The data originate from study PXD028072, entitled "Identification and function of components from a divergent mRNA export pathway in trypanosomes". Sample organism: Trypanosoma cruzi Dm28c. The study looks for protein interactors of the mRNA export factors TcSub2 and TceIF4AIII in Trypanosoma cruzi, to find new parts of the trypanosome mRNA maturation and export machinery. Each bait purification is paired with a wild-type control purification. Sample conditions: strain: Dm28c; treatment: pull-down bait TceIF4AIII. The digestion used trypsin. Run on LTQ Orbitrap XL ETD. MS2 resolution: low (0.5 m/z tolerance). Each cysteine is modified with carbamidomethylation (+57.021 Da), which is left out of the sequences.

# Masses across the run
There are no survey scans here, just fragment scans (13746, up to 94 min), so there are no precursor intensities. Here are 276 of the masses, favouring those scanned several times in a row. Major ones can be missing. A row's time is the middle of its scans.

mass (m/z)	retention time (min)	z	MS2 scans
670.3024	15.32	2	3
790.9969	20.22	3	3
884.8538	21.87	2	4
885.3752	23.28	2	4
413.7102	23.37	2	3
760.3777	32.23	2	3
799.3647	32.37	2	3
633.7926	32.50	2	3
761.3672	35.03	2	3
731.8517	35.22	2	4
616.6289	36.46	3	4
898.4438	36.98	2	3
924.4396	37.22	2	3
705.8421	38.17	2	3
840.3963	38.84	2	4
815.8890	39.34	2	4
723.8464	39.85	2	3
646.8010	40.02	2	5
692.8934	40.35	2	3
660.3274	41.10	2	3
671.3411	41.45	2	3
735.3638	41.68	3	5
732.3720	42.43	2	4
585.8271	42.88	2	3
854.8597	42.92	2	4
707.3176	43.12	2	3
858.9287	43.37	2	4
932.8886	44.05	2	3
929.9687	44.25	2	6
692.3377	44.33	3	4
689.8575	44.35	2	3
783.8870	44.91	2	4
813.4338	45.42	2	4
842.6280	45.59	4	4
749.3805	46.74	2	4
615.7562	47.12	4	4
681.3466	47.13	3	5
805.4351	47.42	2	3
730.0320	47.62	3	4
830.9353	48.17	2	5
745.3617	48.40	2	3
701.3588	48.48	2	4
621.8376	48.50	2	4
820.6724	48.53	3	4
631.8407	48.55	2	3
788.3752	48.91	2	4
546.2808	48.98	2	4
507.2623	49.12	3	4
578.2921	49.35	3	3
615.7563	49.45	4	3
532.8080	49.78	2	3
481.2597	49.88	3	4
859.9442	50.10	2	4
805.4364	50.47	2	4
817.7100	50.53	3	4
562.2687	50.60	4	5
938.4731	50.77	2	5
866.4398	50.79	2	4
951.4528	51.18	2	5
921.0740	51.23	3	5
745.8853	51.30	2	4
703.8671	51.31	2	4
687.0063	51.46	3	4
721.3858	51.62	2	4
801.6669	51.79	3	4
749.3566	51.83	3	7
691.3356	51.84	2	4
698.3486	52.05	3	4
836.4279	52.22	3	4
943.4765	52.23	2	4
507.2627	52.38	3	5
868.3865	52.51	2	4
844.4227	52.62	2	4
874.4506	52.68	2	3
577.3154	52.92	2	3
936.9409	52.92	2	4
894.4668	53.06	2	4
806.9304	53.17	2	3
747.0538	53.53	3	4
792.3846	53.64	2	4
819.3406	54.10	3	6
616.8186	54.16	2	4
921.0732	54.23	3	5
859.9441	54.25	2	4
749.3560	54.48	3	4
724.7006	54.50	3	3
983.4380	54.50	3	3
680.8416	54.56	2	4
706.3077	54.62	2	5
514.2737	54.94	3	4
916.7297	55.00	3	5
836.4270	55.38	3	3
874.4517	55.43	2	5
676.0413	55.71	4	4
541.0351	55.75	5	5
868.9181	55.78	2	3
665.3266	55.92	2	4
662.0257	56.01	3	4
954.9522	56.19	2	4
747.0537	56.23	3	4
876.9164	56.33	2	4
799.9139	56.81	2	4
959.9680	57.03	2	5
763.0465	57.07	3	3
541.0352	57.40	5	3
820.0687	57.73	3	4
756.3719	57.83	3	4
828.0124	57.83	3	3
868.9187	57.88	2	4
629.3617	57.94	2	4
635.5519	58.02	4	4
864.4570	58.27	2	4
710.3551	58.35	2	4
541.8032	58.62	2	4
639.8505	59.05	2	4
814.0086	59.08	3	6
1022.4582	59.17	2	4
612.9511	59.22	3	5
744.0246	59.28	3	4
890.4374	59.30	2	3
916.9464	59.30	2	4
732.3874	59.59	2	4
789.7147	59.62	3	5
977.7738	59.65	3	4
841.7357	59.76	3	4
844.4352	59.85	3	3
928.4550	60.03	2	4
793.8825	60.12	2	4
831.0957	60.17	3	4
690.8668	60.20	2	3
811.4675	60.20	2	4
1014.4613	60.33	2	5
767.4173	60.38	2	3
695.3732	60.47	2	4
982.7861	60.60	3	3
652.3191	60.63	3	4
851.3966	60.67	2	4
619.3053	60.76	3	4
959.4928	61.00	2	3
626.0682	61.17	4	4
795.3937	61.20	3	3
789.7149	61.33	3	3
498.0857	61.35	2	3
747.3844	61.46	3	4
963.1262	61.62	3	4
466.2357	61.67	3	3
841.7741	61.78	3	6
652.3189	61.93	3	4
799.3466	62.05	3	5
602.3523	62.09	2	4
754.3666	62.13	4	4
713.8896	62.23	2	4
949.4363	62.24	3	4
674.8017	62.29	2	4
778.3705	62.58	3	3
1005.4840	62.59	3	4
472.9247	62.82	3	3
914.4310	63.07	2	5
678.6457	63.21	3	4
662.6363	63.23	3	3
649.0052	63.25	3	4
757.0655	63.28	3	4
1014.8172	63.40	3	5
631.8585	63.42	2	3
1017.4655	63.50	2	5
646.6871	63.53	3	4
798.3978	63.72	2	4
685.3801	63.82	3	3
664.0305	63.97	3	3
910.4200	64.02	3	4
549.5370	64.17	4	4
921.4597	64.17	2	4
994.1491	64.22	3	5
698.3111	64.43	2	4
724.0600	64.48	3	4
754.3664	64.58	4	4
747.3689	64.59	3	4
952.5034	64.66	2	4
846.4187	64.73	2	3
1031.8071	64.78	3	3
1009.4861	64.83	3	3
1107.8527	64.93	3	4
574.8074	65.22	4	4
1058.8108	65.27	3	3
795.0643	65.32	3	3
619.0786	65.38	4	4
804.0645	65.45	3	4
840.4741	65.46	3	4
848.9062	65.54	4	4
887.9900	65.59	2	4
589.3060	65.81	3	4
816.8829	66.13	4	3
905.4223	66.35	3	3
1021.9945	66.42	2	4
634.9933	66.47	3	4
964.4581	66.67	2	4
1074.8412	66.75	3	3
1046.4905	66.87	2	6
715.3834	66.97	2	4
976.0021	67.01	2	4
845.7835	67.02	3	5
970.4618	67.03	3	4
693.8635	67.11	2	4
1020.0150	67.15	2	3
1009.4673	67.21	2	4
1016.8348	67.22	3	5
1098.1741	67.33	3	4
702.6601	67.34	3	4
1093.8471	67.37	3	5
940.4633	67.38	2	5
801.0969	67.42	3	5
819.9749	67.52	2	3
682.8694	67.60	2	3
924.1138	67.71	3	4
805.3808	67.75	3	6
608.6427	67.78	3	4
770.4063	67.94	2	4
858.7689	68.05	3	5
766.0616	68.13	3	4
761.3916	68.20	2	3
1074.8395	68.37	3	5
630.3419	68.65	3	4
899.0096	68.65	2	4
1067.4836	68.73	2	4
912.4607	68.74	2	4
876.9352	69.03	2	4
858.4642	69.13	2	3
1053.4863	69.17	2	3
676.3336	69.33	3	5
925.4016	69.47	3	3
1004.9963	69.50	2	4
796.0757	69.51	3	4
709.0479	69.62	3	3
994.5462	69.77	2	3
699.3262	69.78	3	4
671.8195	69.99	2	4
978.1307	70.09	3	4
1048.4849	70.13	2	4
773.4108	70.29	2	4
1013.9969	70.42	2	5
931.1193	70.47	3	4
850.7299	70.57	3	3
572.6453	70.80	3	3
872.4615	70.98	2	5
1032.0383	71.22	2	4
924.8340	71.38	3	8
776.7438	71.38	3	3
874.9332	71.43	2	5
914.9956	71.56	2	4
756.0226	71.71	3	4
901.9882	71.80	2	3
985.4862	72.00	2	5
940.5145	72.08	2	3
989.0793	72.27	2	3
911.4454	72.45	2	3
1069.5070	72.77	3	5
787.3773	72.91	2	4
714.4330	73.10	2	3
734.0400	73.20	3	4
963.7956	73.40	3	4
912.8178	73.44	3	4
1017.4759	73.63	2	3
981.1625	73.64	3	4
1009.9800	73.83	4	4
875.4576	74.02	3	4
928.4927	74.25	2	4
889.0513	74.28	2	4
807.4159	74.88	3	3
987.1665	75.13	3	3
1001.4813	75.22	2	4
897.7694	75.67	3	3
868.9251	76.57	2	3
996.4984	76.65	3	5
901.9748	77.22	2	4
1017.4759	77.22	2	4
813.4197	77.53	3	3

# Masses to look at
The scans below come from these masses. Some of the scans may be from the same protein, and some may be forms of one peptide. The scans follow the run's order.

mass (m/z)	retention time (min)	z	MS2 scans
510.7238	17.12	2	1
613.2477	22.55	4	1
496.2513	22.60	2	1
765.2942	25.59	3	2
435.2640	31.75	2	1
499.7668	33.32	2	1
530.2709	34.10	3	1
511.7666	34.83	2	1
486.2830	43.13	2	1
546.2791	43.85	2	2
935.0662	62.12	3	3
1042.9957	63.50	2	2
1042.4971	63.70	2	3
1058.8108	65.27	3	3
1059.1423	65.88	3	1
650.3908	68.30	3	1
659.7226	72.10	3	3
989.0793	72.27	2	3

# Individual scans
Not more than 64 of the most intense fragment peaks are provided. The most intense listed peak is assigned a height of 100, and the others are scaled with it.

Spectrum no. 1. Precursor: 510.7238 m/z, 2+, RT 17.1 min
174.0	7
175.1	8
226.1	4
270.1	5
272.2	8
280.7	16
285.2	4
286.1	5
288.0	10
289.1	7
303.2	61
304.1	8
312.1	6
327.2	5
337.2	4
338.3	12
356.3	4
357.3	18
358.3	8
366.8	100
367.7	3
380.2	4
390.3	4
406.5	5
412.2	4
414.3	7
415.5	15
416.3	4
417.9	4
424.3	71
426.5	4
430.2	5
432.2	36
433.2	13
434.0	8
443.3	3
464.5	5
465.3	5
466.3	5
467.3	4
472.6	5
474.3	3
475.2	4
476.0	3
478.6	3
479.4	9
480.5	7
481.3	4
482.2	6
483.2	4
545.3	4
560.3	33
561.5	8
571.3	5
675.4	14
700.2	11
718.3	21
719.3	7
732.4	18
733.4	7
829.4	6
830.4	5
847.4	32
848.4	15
Best match: [Acetyl]-MDGDKEQR
Est. probability: 99%
Source protein: Bms1-type G domain-containing protein (TCDM_07080, V5DBA6)
Ions assigned: b1 = 174.0; y1 = 175.1; y4 2+ = 280.7; y2-H2O = 285.2; y2 = 303.2; y5 2+ = 338.3; y6 2+ = 366.8; y3-H2O = 414.3; y7 2+ = 424.3; y3 = 432.2; y3 M+1 = 433.2; y4 = 560.3; y4 M+1 = 561.5; b5-H2O = 571.3; y5 = 675.4; b6-H2O = 700.2; b6 = 718.3; b6 M+1 = 719.3; y6 = 732.4; y6 M+1 = 733.4; y7 = 847.4; y7 M+1 = 848.4

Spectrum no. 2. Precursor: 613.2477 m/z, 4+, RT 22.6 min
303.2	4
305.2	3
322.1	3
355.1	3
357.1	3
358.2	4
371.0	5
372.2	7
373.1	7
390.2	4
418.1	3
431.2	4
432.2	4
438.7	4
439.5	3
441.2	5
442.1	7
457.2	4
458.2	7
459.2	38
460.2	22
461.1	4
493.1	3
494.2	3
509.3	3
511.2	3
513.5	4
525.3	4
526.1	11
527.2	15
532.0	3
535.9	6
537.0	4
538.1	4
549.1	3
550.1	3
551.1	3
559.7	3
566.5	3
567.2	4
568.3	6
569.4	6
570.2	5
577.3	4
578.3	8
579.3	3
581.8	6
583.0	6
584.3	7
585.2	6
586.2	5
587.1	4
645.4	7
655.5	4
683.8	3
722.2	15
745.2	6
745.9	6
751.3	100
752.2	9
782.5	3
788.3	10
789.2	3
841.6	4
Best match: AQSDDDHEDQFNGDTEGEERR
Est. probability: 35%
Source protein: Bms1-type G domain-containing protein (TCDM_07080, V5DBA6), if the peptide is right
Ions assigned: y18 3+ = 722.2; y19 3+ or b7-H2O = 751.3

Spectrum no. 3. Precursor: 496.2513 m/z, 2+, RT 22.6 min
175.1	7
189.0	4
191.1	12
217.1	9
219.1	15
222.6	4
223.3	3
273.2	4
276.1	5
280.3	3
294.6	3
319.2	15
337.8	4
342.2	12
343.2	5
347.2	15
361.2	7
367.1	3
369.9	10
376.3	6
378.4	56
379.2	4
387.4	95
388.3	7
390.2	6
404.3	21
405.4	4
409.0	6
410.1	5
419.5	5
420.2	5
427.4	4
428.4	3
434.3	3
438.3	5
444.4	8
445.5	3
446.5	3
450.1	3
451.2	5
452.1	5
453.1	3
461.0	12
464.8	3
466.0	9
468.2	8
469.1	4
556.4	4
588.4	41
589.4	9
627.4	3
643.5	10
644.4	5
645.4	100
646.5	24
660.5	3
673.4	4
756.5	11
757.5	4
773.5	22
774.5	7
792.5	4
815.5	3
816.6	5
Best match: AFQGPTAGSR
Est. probability: 99%
Source protein: Bms1-type G domain-containing protein (TCDM_07080, V5DBA6)
Ions assigned: y1 = 175.1; a2 = 191.1; b2 = 219.1; y3 or a3 = 319.2; b3 = 347.2; a4 = 376.3; y8-H2O 2+ = 378.4; y8 2+ = 387.4; y4 = 390.2; b4 = 404.3; b4 M+1 = 405.4; y9 2+ = 461.0; y6 = 588.4; y6 M+1 = 589.4; y7-H2O = 627.4; y7 = 645.4; y7 M+1 = 646.5; b7 = 673.4; y8-NH3 = 756.5; y8-NH3 M+1 = 757.5; y8 = 773.5; y8 M+1 = 774.5

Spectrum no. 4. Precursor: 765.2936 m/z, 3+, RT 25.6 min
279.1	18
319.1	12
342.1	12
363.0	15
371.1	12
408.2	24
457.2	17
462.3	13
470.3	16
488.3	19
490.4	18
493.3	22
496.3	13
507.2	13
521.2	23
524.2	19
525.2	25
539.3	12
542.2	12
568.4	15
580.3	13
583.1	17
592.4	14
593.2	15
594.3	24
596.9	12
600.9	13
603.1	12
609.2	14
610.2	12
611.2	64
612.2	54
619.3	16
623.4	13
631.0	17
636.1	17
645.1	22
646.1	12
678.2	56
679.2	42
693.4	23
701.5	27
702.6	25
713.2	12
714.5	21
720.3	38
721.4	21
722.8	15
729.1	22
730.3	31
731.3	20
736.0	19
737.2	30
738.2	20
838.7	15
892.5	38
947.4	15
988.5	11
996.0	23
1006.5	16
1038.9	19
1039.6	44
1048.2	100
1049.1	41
Best match: AQSDDDHEDQFNGDTEGEER
Est. probability: 90%
Source protein: Bms1-type G domain-containing protein (TCDM_07080, V5DBA6)
Ions assigned: y4 = 490.4; b9 2+ = 507.2; y5 = 619.3; y6 = 720.3; y6 M+1 = 721.4; b13 2+ = 730.3; b15 2+ = 838.7; y8 = 892.5; y9 = 1006.5; y18 2+ = 1048.2

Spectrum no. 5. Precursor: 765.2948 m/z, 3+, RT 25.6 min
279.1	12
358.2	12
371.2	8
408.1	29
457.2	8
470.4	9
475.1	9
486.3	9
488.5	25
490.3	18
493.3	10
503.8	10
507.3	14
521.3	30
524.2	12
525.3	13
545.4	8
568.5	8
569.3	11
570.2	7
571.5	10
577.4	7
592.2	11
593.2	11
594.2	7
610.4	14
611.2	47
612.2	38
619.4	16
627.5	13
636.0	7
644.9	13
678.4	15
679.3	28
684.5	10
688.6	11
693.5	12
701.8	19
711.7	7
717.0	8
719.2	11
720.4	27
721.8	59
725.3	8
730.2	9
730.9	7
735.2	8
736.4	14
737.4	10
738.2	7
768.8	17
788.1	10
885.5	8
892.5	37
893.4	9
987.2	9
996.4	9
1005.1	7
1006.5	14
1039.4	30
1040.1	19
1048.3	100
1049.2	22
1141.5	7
Same precursor as scan 4 and at about the same time. The peaks in common include scan 4's b9 2+, y4, y5, y6, y8, y9 and y18 2+.
Best match: AQSDDDHEDQFNGDTEGEER
Est. probability: 99%
Source protein: Bms1-type G domain-containing protein (TCDM_07080, V5DBA6)
Ions assigned: y4 = 490.3; y9 2+ = 503.8; b9 2+ = 507.3; y10-H2O 2+ = 568.5; b10 2+ = 571.5; y10 2+ = 577.4; y5 = 619.4; b11-H2O 2+ = 636.0; b11 2+ = 644.9; b12 2+ = 701.8; y6 = 720.4; b14 2+ = 788.1; y8 = 892.5; y8 M+1 = 893.4; y9 = 1006.5; y18 2+ = 1048.3; b10 = 1141.5

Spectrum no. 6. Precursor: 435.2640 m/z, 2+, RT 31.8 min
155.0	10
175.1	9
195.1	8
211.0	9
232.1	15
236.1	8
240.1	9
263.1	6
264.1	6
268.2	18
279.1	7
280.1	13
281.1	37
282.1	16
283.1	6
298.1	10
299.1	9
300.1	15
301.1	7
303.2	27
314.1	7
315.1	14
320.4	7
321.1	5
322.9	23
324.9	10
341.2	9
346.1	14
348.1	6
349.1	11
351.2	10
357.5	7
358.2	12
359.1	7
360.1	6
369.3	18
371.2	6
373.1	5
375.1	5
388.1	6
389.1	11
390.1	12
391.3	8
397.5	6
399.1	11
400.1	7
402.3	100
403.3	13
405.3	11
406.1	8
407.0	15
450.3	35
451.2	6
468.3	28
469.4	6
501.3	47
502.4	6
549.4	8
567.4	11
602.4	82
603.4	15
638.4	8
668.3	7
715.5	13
Best match: GPITVVAGR
Est. probability: 99%
Source protein: Bms1-type G domain-containing protein (TCDM_07080, V5DBA6)
Ions assigned: b2 = 155.0; y1 = 175.1; y2 = 232.1; a3 = 240.1; b3 = 268.2; y3 = 303.2; a4 = 341.2; b4-H2O = 351.2; y7 2+ = 358.2; b4 = 369.3; y4 = 402.3; y4 M+1 = 403.3; y8 2+ = 407.0; b5-H2O = 450.3; b5-H2O M+1 = 451.2; b5 = 468.3; b5 M+1 = 469.4; y5 = 501.3; y5 M+1 = 502.4; b6-H2O = 549.4; b6 = 567.4; y6 = 602.4; y6 M+1 = 603.4; b7 = 638.4; y7 = 715.5

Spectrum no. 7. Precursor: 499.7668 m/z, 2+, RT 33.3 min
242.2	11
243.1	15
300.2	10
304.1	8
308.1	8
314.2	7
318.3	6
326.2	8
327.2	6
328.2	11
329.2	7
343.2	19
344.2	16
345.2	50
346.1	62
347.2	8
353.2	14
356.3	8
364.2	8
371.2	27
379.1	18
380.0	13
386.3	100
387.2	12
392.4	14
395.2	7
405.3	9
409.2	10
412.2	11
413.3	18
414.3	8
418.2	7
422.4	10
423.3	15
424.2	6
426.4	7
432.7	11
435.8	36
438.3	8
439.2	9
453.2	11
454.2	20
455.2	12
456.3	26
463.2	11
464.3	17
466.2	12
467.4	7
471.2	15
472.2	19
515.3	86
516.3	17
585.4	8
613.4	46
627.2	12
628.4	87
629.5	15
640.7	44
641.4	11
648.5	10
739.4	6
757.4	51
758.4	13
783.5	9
Best match: AGIELEPNR
Est. probability: 99%
Source protein: Bms1-type G domain-containing protein (TCDM_07080, V5DBA6)
Ions assigned: b3 = 242.2; b4-H2O = 353.2; b4 = 371.2; y3 = 386.3; y3 M+1 = 387.2; y7 2+ = 435.8; y8 2+ = 464.3; b5-H2O = 466.2; y4 = 515.3; y4 M+1 = 516.3; b6 = 613.4; y5 = 628.4; y5 M+1 = 629.5; y6-H2O = 739.4; y6 = 757.4; y6 M+1 = 758.4

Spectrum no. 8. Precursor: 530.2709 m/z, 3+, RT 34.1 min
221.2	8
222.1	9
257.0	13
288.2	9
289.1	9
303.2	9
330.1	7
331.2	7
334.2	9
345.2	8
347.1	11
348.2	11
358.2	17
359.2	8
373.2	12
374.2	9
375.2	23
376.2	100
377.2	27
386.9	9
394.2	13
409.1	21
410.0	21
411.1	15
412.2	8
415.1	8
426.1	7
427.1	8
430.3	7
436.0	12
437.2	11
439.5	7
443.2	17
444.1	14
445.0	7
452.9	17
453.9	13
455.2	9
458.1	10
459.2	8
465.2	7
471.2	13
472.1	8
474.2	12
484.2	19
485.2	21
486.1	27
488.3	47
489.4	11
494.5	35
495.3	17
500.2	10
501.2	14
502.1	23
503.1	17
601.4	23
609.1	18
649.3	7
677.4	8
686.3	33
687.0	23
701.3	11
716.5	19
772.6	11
Best match: AKPM[Oxidation]DAAATDLDVVR
Est. probability: 99%
Source protein: Bms1-type G domain-containing protein (TCDM_07080, V5DBA6)
Ions assigned: y3 = 373.2; b8 2+ = 386.9; b4-NH3 = 427.1; y4 = 488.3; y4 M+1 = 489.4; b10 2+ = 494.5; y5 = 601.4; b12 2+ = 609.1; b13-H2O 2+ = 649.3; y13-H2O 2+ = 686.3; b7 = 701.3; y6 = 716.5; b8 = 772.6

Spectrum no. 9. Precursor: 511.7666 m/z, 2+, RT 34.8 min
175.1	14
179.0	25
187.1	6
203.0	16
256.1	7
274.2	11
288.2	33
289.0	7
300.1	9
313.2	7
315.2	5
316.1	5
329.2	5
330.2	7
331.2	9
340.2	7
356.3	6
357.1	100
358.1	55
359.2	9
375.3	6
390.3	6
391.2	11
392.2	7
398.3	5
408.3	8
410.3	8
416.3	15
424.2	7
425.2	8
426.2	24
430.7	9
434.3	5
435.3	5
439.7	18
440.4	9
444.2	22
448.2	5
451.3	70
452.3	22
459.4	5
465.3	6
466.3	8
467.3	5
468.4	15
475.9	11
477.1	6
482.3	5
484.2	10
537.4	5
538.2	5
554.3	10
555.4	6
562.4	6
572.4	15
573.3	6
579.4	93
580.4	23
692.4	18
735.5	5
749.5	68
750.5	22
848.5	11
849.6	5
Best match: SGEGLQYIR
Est. probability: 99%
Source protein: Bms1-type G domain-containing protein (TCDM_07080, V5DBA6)
Ions assigned: y1 = 175.1; b3-H2O = 256.1; b3 = 274.2; y2 = 288.2; b4-H2O = 313.2; b4 = 331.2; y6 2+ = 375.3; a5 = 416.3; b5-H2O = 426.2; y3-NH3 = 434.3; b5 = 444.2; y3 = 451.3; y3 M+1 = 452.3; y8 2+ = 468.4; b6-H2O = 554.3; y4-NH3 = 562.4; b6 = 572.4; b6 M+1 = 573.3; y4 = 579.4; y4 M+1 = 580.4; y5 = 692.4; b7 = 735.5; y6 = 749.5; y6 M+1 = 750.5; b8 = 848.5; b8 M+1 = 849.6

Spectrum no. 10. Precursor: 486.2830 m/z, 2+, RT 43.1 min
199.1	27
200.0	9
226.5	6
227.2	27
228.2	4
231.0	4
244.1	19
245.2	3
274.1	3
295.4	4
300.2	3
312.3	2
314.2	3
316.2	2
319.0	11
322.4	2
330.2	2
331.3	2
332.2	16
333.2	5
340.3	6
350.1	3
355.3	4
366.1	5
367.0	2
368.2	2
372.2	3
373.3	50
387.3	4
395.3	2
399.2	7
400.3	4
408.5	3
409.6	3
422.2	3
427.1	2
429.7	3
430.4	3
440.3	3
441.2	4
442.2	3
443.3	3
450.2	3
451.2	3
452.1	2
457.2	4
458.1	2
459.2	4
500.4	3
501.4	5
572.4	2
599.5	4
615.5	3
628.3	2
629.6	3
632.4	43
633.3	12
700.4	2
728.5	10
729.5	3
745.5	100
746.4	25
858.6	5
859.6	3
Best match: LLICVEPK
Est. probability: 99%
Source protein: Bms1-type G domain-containing protein (TCDM_07080, V5DBA6)
Ions assigned: a2 = 199.1; b2 = 227.2; y2 = 244.1; a3 = 312.3; b3-H2O = 322.4; b3 = 340.3; y3-H2O = 355.3; y3 = 373.3; b4 = 500.4; b5 = 599.5; y5 = 632.4; y5 M+1 = 633.3; b6 = 728.5; b6 M+1 = 729.5; y6 = 745.5; y6 M+1 = 746.4; y7 = 858.6; y7 M+1 = 859.6

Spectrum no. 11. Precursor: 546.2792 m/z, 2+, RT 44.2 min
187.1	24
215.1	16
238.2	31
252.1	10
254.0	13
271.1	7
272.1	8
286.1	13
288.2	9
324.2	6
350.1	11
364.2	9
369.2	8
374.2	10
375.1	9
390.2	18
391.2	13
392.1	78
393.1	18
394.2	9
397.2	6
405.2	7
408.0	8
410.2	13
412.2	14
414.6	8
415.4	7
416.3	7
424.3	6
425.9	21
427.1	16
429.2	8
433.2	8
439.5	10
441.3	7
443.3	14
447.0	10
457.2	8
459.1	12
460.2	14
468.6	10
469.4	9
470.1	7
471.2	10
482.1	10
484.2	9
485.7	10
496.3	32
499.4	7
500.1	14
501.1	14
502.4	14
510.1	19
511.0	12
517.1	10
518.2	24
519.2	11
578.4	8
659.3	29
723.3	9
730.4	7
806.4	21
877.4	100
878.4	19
Best match: TIAFYGYTR
Est. probability: 90%
Source protein: Bms1-type G domain-containing protein (TCDM_07080, V5DBA6)
Ions assigned: a2 = 187.1; b2 = 215.1; b3 = 286.1; a4 = 405.2; b4-H2O = 415.4; b4 = 433.2; y4 = 496.3; b5-H2O = 578.4; y5 = 659.3; y6 = 806.4; y7 = 877.4; y7 M+1 = 878.4

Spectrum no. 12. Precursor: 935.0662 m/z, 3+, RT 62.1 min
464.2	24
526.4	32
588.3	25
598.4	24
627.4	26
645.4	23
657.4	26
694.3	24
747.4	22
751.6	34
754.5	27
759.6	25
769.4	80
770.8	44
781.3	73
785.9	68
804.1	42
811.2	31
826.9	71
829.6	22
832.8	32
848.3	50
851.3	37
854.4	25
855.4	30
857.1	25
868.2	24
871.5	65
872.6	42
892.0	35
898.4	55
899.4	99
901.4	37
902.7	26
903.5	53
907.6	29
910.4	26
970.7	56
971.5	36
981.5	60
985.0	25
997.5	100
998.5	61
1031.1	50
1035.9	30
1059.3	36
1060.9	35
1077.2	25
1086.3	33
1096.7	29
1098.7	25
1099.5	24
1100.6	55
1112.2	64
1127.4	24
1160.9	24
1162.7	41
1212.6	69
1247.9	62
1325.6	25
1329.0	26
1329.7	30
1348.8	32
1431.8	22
Best match: GHDAYDDGIDGSDYDILAEDDAAVYK
Est. probability: 90%
Source protein: Bms1-type G domain-containing protein (TCDM_07080, V5DBA6)
Ions assigned: y7 = 781.3; b16 2+ = 855.4; b17-H2O 2+ = 902.7; y8 = 910.4; y9 = 981.5; b10 = 1059.3; b21 2+ = 1127.4; b22 2+ = 1162.7; y23 2+ or b24 2+ = 1247.9; b25 2+ = 1329.0

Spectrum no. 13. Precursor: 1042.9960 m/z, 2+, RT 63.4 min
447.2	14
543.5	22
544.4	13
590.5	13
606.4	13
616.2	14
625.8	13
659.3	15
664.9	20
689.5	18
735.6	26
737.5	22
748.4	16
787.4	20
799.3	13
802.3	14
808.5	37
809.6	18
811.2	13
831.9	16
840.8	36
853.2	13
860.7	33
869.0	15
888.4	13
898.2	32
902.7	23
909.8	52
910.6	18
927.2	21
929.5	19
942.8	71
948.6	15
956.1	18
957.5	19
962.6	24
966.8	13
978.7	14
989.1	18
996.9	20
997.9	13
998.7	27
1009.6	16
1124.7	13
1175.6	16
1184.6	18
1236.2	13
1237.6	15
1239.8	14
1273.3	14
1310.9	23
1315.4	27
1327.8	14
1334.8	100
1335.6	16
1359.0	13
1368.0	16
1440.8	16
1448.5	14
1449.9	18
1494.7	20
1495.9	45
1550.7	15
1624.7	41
Best match: VTFIECPNTLTAMCDIAK at M+1
Est. probability: 98%
Source protein: Bms1-type G domain-containing protein (TCDM_07080, V5DBA6)
Ions assigned: b5 = 590.5; y5 = 606.4; y6 = 737.5; y7 = 808.5; y7 M+1 = 809.6; y15 2+ = 869.0; y16 2+ = 942.8; b10 = 1175.6; y11 = 1237.6; y12 = 1334.8; y13 = 1494.7

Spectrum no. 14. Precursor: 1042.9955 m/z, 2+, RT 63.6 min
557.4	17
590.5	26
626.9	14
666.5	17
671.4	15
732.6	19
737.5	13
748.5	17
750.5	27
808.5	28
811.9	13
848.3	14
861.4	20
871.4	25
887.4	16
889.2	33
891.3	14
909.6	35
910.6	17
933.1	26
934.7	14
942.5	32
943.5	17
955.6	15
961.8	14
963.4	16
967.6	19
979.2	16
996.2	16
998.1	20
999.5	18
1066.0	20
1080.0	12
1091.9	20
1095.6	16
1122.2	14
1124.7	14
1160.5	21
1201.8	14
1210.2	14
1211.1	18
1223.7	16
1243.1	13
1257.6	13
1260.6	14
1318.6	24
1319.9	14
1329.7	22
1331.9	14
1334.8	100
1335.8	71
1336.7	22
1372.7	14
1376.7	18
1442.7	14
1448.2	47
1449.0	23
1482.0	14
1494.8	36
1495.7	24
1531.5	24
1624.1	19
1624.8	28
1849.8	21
Best match: VTFIECPNTLTAMCDIAK at M+1
Est. probability: 70%
Source protein: Bms1-type G domain-containing protein (TCDM_07080, V5DBA6), if the peptide is right
Ions assigned: b5 = 590.5; y6 = 737.5; b6 = 750.5; y7 = 808.5; y8 = 909.6; y8 M+1 = 910.6; y16 2+ = 942.5; b12-H2O = 1329.7; y12 = 1334.8; y12 M+1 = 1335.8; y13 = 1494.8; y13 M+1 = 1495.7

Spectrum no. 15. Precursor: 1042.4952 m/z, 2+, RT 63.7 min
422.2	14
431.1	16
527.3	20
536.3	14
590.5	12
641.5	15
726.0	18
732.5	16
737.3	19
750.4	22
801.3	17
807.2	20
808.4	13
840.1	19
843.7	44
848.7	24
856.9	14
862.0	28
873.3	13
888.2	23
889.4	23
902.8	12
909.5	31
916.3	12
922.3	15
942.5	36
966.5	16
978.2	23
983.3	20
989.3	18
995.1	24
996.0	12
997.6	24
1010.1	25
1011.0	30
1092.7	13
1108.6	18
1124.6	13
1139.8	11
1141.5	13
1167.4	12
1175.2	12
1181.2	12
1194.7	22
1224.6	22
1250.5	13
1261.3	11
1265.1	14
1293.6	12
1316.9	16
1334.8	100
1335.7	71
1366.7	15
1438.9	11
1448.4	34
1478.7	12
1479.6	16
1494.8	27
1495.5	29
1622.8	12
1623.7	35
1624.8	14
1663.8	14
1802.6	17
Best match: VTFIECPNTLTAMCDIAK
Est. probability: 90%
Source protein: Bms1-type G domain-containing protein (TCDM_07080, V5DBA6)
Ions assigned: b5 = 590.5; y6 = 737.3; b6 = 750.4; y8 = 909.5; y16 2+ = 942.5; y12 = 1334.8; y12 M+1 = 1335.7; b13 = 1478.7; y13 = 1494.8; y14 = 1623.7; y14 M+1 = 1624.8

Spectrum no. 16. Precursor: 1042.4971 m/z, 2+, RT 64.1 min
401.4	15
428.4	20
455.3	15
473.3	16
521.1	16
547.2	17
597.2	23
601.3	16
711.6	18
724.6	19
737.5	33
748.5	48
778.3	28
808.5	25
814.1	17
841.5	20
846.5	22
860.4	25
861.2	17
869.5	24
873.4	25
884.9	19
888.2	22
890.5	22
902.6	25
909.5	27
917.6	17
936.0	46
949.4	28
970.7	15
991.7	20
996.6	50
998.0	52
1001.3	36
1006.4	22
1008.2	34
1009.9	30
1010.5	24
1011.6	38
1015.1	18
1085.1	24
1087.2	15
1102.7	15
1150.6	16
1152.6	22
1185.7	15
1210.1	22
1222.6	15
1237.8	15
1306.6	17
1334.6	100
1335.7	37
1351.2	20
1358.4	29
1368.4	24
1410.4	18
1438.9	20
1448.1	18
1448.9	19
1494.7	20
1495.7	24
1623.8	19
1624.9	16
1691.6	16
Same precursor as scan 15 and at about the same time. The peaks in common include scan 15's y6, y8, y12, y13 and y14.
Best match: VTFIECPNTLTAMCDIAK
Est. probability: 70%
Source protein: Bms1-type G domain-containing protein (TCDM_07080, V5DBA6), if the peptide is right
Ions assigned: y4-H2O = 428.4; y6 = 737.5; y7 = 808.5; y8 = 909.5; y11 = 1237.8; y12 = 1334.6; y12 M+1 = 1335.7; y13 = 1494.7; y13 M+1 = 1495.7; y14 = 1623.8; y14 M+1 = 1624.9

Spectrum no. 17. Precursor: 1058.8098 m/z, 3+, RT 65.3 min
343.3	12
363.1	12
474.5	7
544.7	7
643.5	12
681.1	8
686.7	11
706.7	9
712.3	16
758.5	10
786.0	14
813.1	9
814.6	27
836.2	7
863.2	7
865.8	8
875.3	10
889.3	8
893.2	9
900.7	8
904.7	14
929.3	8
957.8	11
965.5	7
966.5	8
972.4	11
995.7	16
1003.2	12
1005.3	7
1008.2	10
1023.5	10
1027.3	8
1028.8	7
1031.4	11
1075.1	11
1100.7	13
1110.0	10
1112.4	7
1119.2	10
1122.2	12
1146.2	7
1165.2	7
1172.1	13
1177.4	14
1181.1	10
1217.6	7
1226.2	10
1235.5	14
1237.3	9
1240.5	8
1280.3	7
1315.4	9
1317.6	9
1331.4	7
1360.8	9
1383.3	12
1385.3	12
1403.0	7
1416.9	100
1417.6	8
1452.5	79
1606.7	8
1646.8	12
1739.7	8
Best match: NDLSIYGPQEVDEWEDQEAAAGDEGLAPR
Est. probability: 30%
Close rivals: NDLSLYGPQEVDEWEDQEAAAGDEGLAPR, 30%
The sequence fits with Ile and with Leu.
Source protein: Bms1-type G domain-containing protein (TCDM_07080, V5DBA6), if the peptide is right
Ions assigned, taking the likeliest candidate: y3 or b3 = 343.3; b6 = 706.7; y8 = 814.6; b10-NH3 = 1100.7; b19 2+ = 1110.0; b21-H2O 2+ = 1172.1; b21 2+ = 1181.1; y23-H2O 2+ = 1226.2; y23 2+ = 1235.5; y26 2+ or b26 2+ = 1416.9; b27 2+ = 1452.5; b14 = 1646.8

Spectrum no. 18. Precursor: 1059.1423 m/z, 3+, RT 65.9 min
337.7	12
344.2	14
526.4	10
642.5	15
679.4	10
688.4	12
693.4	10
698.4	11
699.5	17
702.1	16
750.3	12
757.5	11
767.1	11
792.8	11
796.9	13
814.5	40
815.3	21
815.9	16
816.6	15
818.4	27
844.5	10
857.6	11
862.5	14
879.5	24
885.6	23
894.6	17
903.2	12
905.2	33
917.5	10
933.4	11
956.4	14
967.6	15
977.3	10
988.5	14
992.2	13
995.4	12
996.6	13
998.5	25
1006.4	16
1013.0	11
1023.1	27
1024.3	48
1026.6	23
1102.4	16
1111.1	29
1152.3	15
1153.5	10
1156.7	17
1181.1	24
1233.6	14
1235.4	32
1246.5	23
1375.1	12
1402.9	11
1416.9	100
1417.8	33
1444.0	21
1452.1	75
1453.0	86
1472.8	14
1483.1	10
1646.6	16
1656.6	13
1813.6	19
Best match: NDLSIYGPQEVDEWEDQEAAAGDEGLAPR at M+1
Est. probability: 60%
Close rivals: NDLSLYGPQEVDEWEDQEAAAGDEGLAPR at M+1, 30%
The sequence fits with Ile and with Leu.
Source protein: Bms1-type G domain-containing protein (TCDM_07080, V5DBA6)
Ions assigned, taking the likeliest candidate: b5-NH3 = 526.4; y6 = 642.5; b6-H2O = 688.4; y7 = 757.5; y8 = 814.5; b15-H2O 2+ = 879.5; y9 = 885.6; y10 = 956.4; b9 = 988.5; y12 = 1156.7; b21 2+ = 1181.1; y23 2+ = 1235.4; y26 2+ or b26 2+ = 1416.9; b27 2+ = 1452.1

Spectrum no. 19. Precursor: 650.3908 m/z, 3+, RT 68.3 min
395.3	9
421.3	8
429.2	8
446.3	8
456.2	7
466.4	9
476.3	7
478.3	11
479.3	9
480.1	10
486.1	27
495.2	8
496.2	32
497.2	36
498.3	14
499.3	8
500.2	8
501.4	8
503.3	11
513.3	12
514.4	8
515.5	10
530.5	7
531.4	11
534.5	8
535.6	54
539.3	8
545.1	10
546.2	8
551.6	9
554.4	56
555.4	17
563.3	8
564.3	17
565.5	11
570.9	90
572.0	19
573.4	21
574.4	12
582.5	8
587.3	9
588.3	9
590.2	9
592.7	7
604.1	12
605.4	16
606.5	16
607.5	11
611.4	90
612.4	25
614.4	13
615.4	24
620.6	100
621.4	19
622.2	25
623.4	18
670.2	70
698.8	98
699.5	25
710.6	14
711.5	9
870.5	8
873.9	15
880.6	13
Best match: HIVAEPPLLVAVVGPPGVGK
Est. probability: 90%
Source protein: Bms1-type G domain-containing protein (TCDM_07080, V5DBA6)
Ions assigned: b4 = 421.3; b9 2+ = 486.1; b10 2+ = 535.6; y6 = 554.4; y6 M+1 = 555.4; b11 2+ = 570.9; y7 = 611.4; y7 M+1 = 612.4; b12 2+ = 620.6; b13 2+ = 670.2; b14 2+ = 698.8; y8 = 710.6; b18 2+ = 873.9; y10 = 880.6

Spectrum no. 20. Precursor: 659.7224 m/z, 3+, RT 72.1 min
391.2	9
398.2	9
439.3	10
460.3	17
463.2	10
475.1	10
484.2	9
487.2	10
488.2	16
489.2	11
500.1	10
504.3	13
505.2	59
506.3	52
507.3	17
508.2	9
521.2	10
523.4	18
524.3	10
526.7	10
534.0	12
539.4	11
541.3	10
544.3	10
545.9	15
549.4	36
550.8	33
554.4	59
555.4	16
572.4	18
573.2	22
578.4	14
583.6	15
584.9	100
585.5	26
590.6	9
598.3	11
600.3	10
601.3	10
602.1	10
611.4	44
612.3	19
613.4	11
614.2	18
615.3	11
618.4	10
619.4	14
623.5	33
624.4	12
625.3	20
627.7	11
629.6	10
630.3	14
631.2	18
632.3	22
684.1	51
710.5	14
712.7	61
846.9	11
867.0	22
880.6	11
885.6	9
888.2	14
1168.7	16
Best match: [Formyl]-HIVAEPPLLVAVVGPPGVGK
Est. probability: 35%
Source protein: Bms1-type G domain-containing protein (TCDM_07080, V5DBA6), if the peptide is right
Ions assigned: y5-H2O = 439.3; b9 2+ = 500.1; b10 2+ = 549.4; y6 = 554.4; y6 M+1 = 555.4; b5 = 578.4; b11 2+ = 584.9; y7 = 611.4; y7 M+1 = 612.3; b13 2+ = 684.1; y8 = 710.5; b14 2+ = 712.7; y10 = 880.6; b8 = 885.6; b11 = 1168.7

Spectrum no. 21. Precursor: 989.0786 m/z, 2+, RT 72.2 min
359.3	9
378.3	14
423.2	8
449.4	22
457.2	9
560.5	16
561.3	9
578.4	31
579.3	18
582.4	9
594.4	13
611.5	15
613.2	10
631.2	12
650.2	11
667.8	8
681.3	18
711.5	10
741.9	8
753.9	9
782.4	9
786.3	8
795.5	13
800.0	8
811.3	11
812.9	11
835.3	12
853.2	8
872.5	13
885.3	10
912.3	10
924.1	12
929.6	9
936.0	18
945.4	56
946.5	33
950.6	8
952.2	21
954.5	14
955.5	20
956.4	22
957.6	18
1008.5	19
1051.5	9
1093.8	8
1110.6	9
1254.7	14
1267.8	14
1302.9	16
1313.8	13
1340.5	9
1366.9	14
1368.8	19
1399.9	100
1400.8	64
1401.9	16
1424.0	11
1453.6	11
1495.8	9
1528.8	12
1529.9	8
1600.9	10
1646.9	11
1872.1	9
Best match: [Formyl]-HIVAEPPLLVAVVGPPGVGK
Est. probability: 40%
Source protein: Bms1-type G domain-containing protein (TCDM_07080, V5DBA6), if the peptide is right
Ions assigned: b3 = 378.3; b4 = 449.4; y5 = 457.2; b5-H2O = 560.5; b5 = 578.4; y7-NH3 = 594.4; y7 = 611.5; b12 = 1267.8; y14 = 1302.9; b13 = 1366.9; y15 = 1399.9; y15 M+1 = 1400.8; b14 = 1424.0

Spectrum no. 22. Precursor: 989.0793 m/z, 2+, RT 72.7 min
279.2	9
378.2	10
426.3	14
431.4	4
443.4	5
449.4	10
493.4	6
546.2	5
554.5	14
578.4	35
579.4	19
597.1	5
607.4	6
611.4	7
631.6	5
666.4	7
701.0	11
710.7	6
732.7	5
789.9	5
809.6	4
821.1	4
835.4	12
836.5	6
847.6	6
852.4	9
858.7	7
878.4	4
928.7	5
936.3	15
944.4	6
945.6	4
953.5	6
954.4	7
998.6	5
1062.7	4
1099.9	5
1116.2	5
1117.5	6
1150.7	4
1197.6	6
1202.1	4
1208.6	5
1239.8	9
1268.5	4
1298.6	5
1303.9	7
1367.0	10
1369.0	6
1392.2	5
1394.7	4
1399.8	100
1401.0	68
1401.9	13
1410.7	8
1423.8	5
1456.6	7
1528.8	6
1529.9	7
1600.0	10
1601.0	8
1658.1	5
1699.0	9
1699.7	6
Best match: [Formyl]-HIVAEPPLLVAVVGPPGVGK
Est. probability: 40%
Source protein: Bms1-type G domain-containing protein (TCDM_07080, V5DBA6), if the peptide is right
Ions assigned: b2 = 279.2; b3 = 378.2; b4-H2O = 431.4; b4 = 449.4; y6 = 554.5; b5 = 578.4; y7 = 611.4; y8 = 710.7; y9 = 809.6; b9 = 998.6; b11-H2O = 1150.7; a12 = 1239.8; b13 = 1367.0; y15 = 1399.8; y15 M+1 = 1401.0; b14 = 1423.8; y17 = 1600.0; y17 M+1 = 1601.0; y18 = 1699.0

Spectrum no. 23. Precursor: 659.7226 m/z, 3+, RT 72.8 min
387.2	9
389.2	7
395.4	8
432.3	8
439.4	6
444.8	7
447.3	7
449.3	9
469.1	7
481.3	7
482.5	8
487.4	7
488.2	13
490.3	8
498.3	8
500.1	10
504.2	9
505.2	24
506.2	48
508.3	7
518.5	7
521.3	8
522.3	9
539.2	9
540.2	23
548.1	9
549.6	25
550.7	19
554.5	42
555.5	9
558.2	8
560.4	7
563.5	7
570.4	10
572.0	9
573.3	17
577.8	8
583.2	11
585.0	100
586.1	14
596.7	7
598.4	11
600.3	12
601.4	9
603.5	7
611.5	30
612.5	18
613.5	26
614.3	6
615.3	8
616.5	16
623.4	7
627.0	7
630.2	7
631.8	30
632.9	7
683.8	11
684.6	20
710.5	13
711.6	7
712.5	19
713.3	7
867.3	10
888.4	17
Best match: [Formyl]-HIVAEPPLLVAVVGPPGVGK
Est. probability: 40%
Source protein: Bms1-type G domain-containing protein (TCDM_07080, V5DBA6), if the peptide is right
Ions assigned: y5-H2O = 439.4; b4 = 449.3; y11 2+ = 490.3; b9 2+ = 500.1; b10 2+ = 549.6; y6 = 554.5; y6 M+1 = 555.5; b5-H2O = 560.4; b11 2+ = 585.0; y13 2+ = 603.5; y7 = 611.5; y8 = 710.5; y8 M+1 = 711.6; b14 2+ = 712.5

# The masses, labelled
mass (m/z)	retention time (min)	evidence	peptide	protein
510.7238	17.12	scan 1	[Acetyl]-MDGDKEQR	Bms1-type G domain-containing protein (V5DBA6)
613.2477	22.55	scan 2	AQSDDDHEDQFNGDTEGEERR (only a guess)	Bms1-type G domain-containing protein (V5DBA6), if the peptide is right
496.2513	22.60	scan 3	AFQGPTAGSR	Bms1-type G domain-containing protein (V5DBA6)
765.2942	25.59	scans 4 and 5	AQSDDDHEDQFNGDTEGEER	Bms1-type G domain-containing protein (V5DBA6)
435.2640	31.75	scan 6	GPITVVAGR	Bms1-type G domain-containing protein (V5DBA6)
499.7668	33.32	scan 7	AGIELEPNR	Bms1-type G domain-containing protein (V5DBA6)
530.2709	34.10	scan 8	AKPM[Oxidation]DAAATDLDVVR	Bms1-type G domain-containing protein (V5DBA6)
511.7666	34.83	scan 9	SGEGLQYIR	Bms1-type G domain-containing protein (V5DBA6)
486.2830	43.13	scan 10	LLICVEPK	Bms1-type G domain-containing protein (V5DBA6)
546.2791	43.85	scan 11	TIAFYGYTR	Bms1-type G domain-containing protein (V5DBA6)
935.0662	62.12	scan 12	GHDAYDDGIDGSDYDILAEDDAAVYK	Bms1-type G domain-containing protein (V5DBA6)
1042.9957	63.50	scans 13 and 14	VTFIECPNTLTAMCDIAK at M+1	Bms1-type G domain-containing protein (V5DBA6)
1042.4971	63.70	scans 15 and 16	VTFIECPNTLTAMCDIAK	Bms1-type G domain-containing protein (V5DBA6)
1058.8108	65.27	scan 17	NDLSIYGPQEVDEWEDQEAAAGDEGLAPR (only a guess)	Bms1-type G domain-containing protein (V5DBA6), if the peptide is right
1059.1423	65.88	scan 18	NDLSIYGPQEVDEWEDQEAAAGDEGLAPR at M+1 (I or L uncertain)	Bms1-type G domain-containing protein (V5DBA6)
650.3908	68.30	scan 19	HIVAEPPLLVAVVGPPGVGK	Bms1-type G domain-containing protein (V5DBA6)
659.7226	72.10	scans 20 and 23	[Formyl]-HIVAEPPLLVAVVGPPGVGK (only a guess)	Bms1-type G domain-containing protein (V5DBA6), if the peptide is right
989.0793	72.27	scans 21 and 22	[Formyl]-HIVAEPPLLVAVVGPPGVGK (only a guess)	Bms1-type G domain-containing protein (V5DBA6), if the peptide is right

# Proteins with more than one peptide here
- Scans 1, 3, 4, 5, 6, 7, 8, 9, 10, 11, 12, 13, 15, 18 and 19: 13 peptides of Bms1-type G domain-containing protein (TCDM_07080, V5DBA6). These scans cover residues 1-8, 32-40, 46-55, 82-101, 122-130, 134-151, 244-251, 285-293, 380-388, 393-407, 454-482, 567-586 and 634-659 of its 1224 residues. Scans 2, 14, 16, 17, 20, 21, 22 and 23 may belong here too.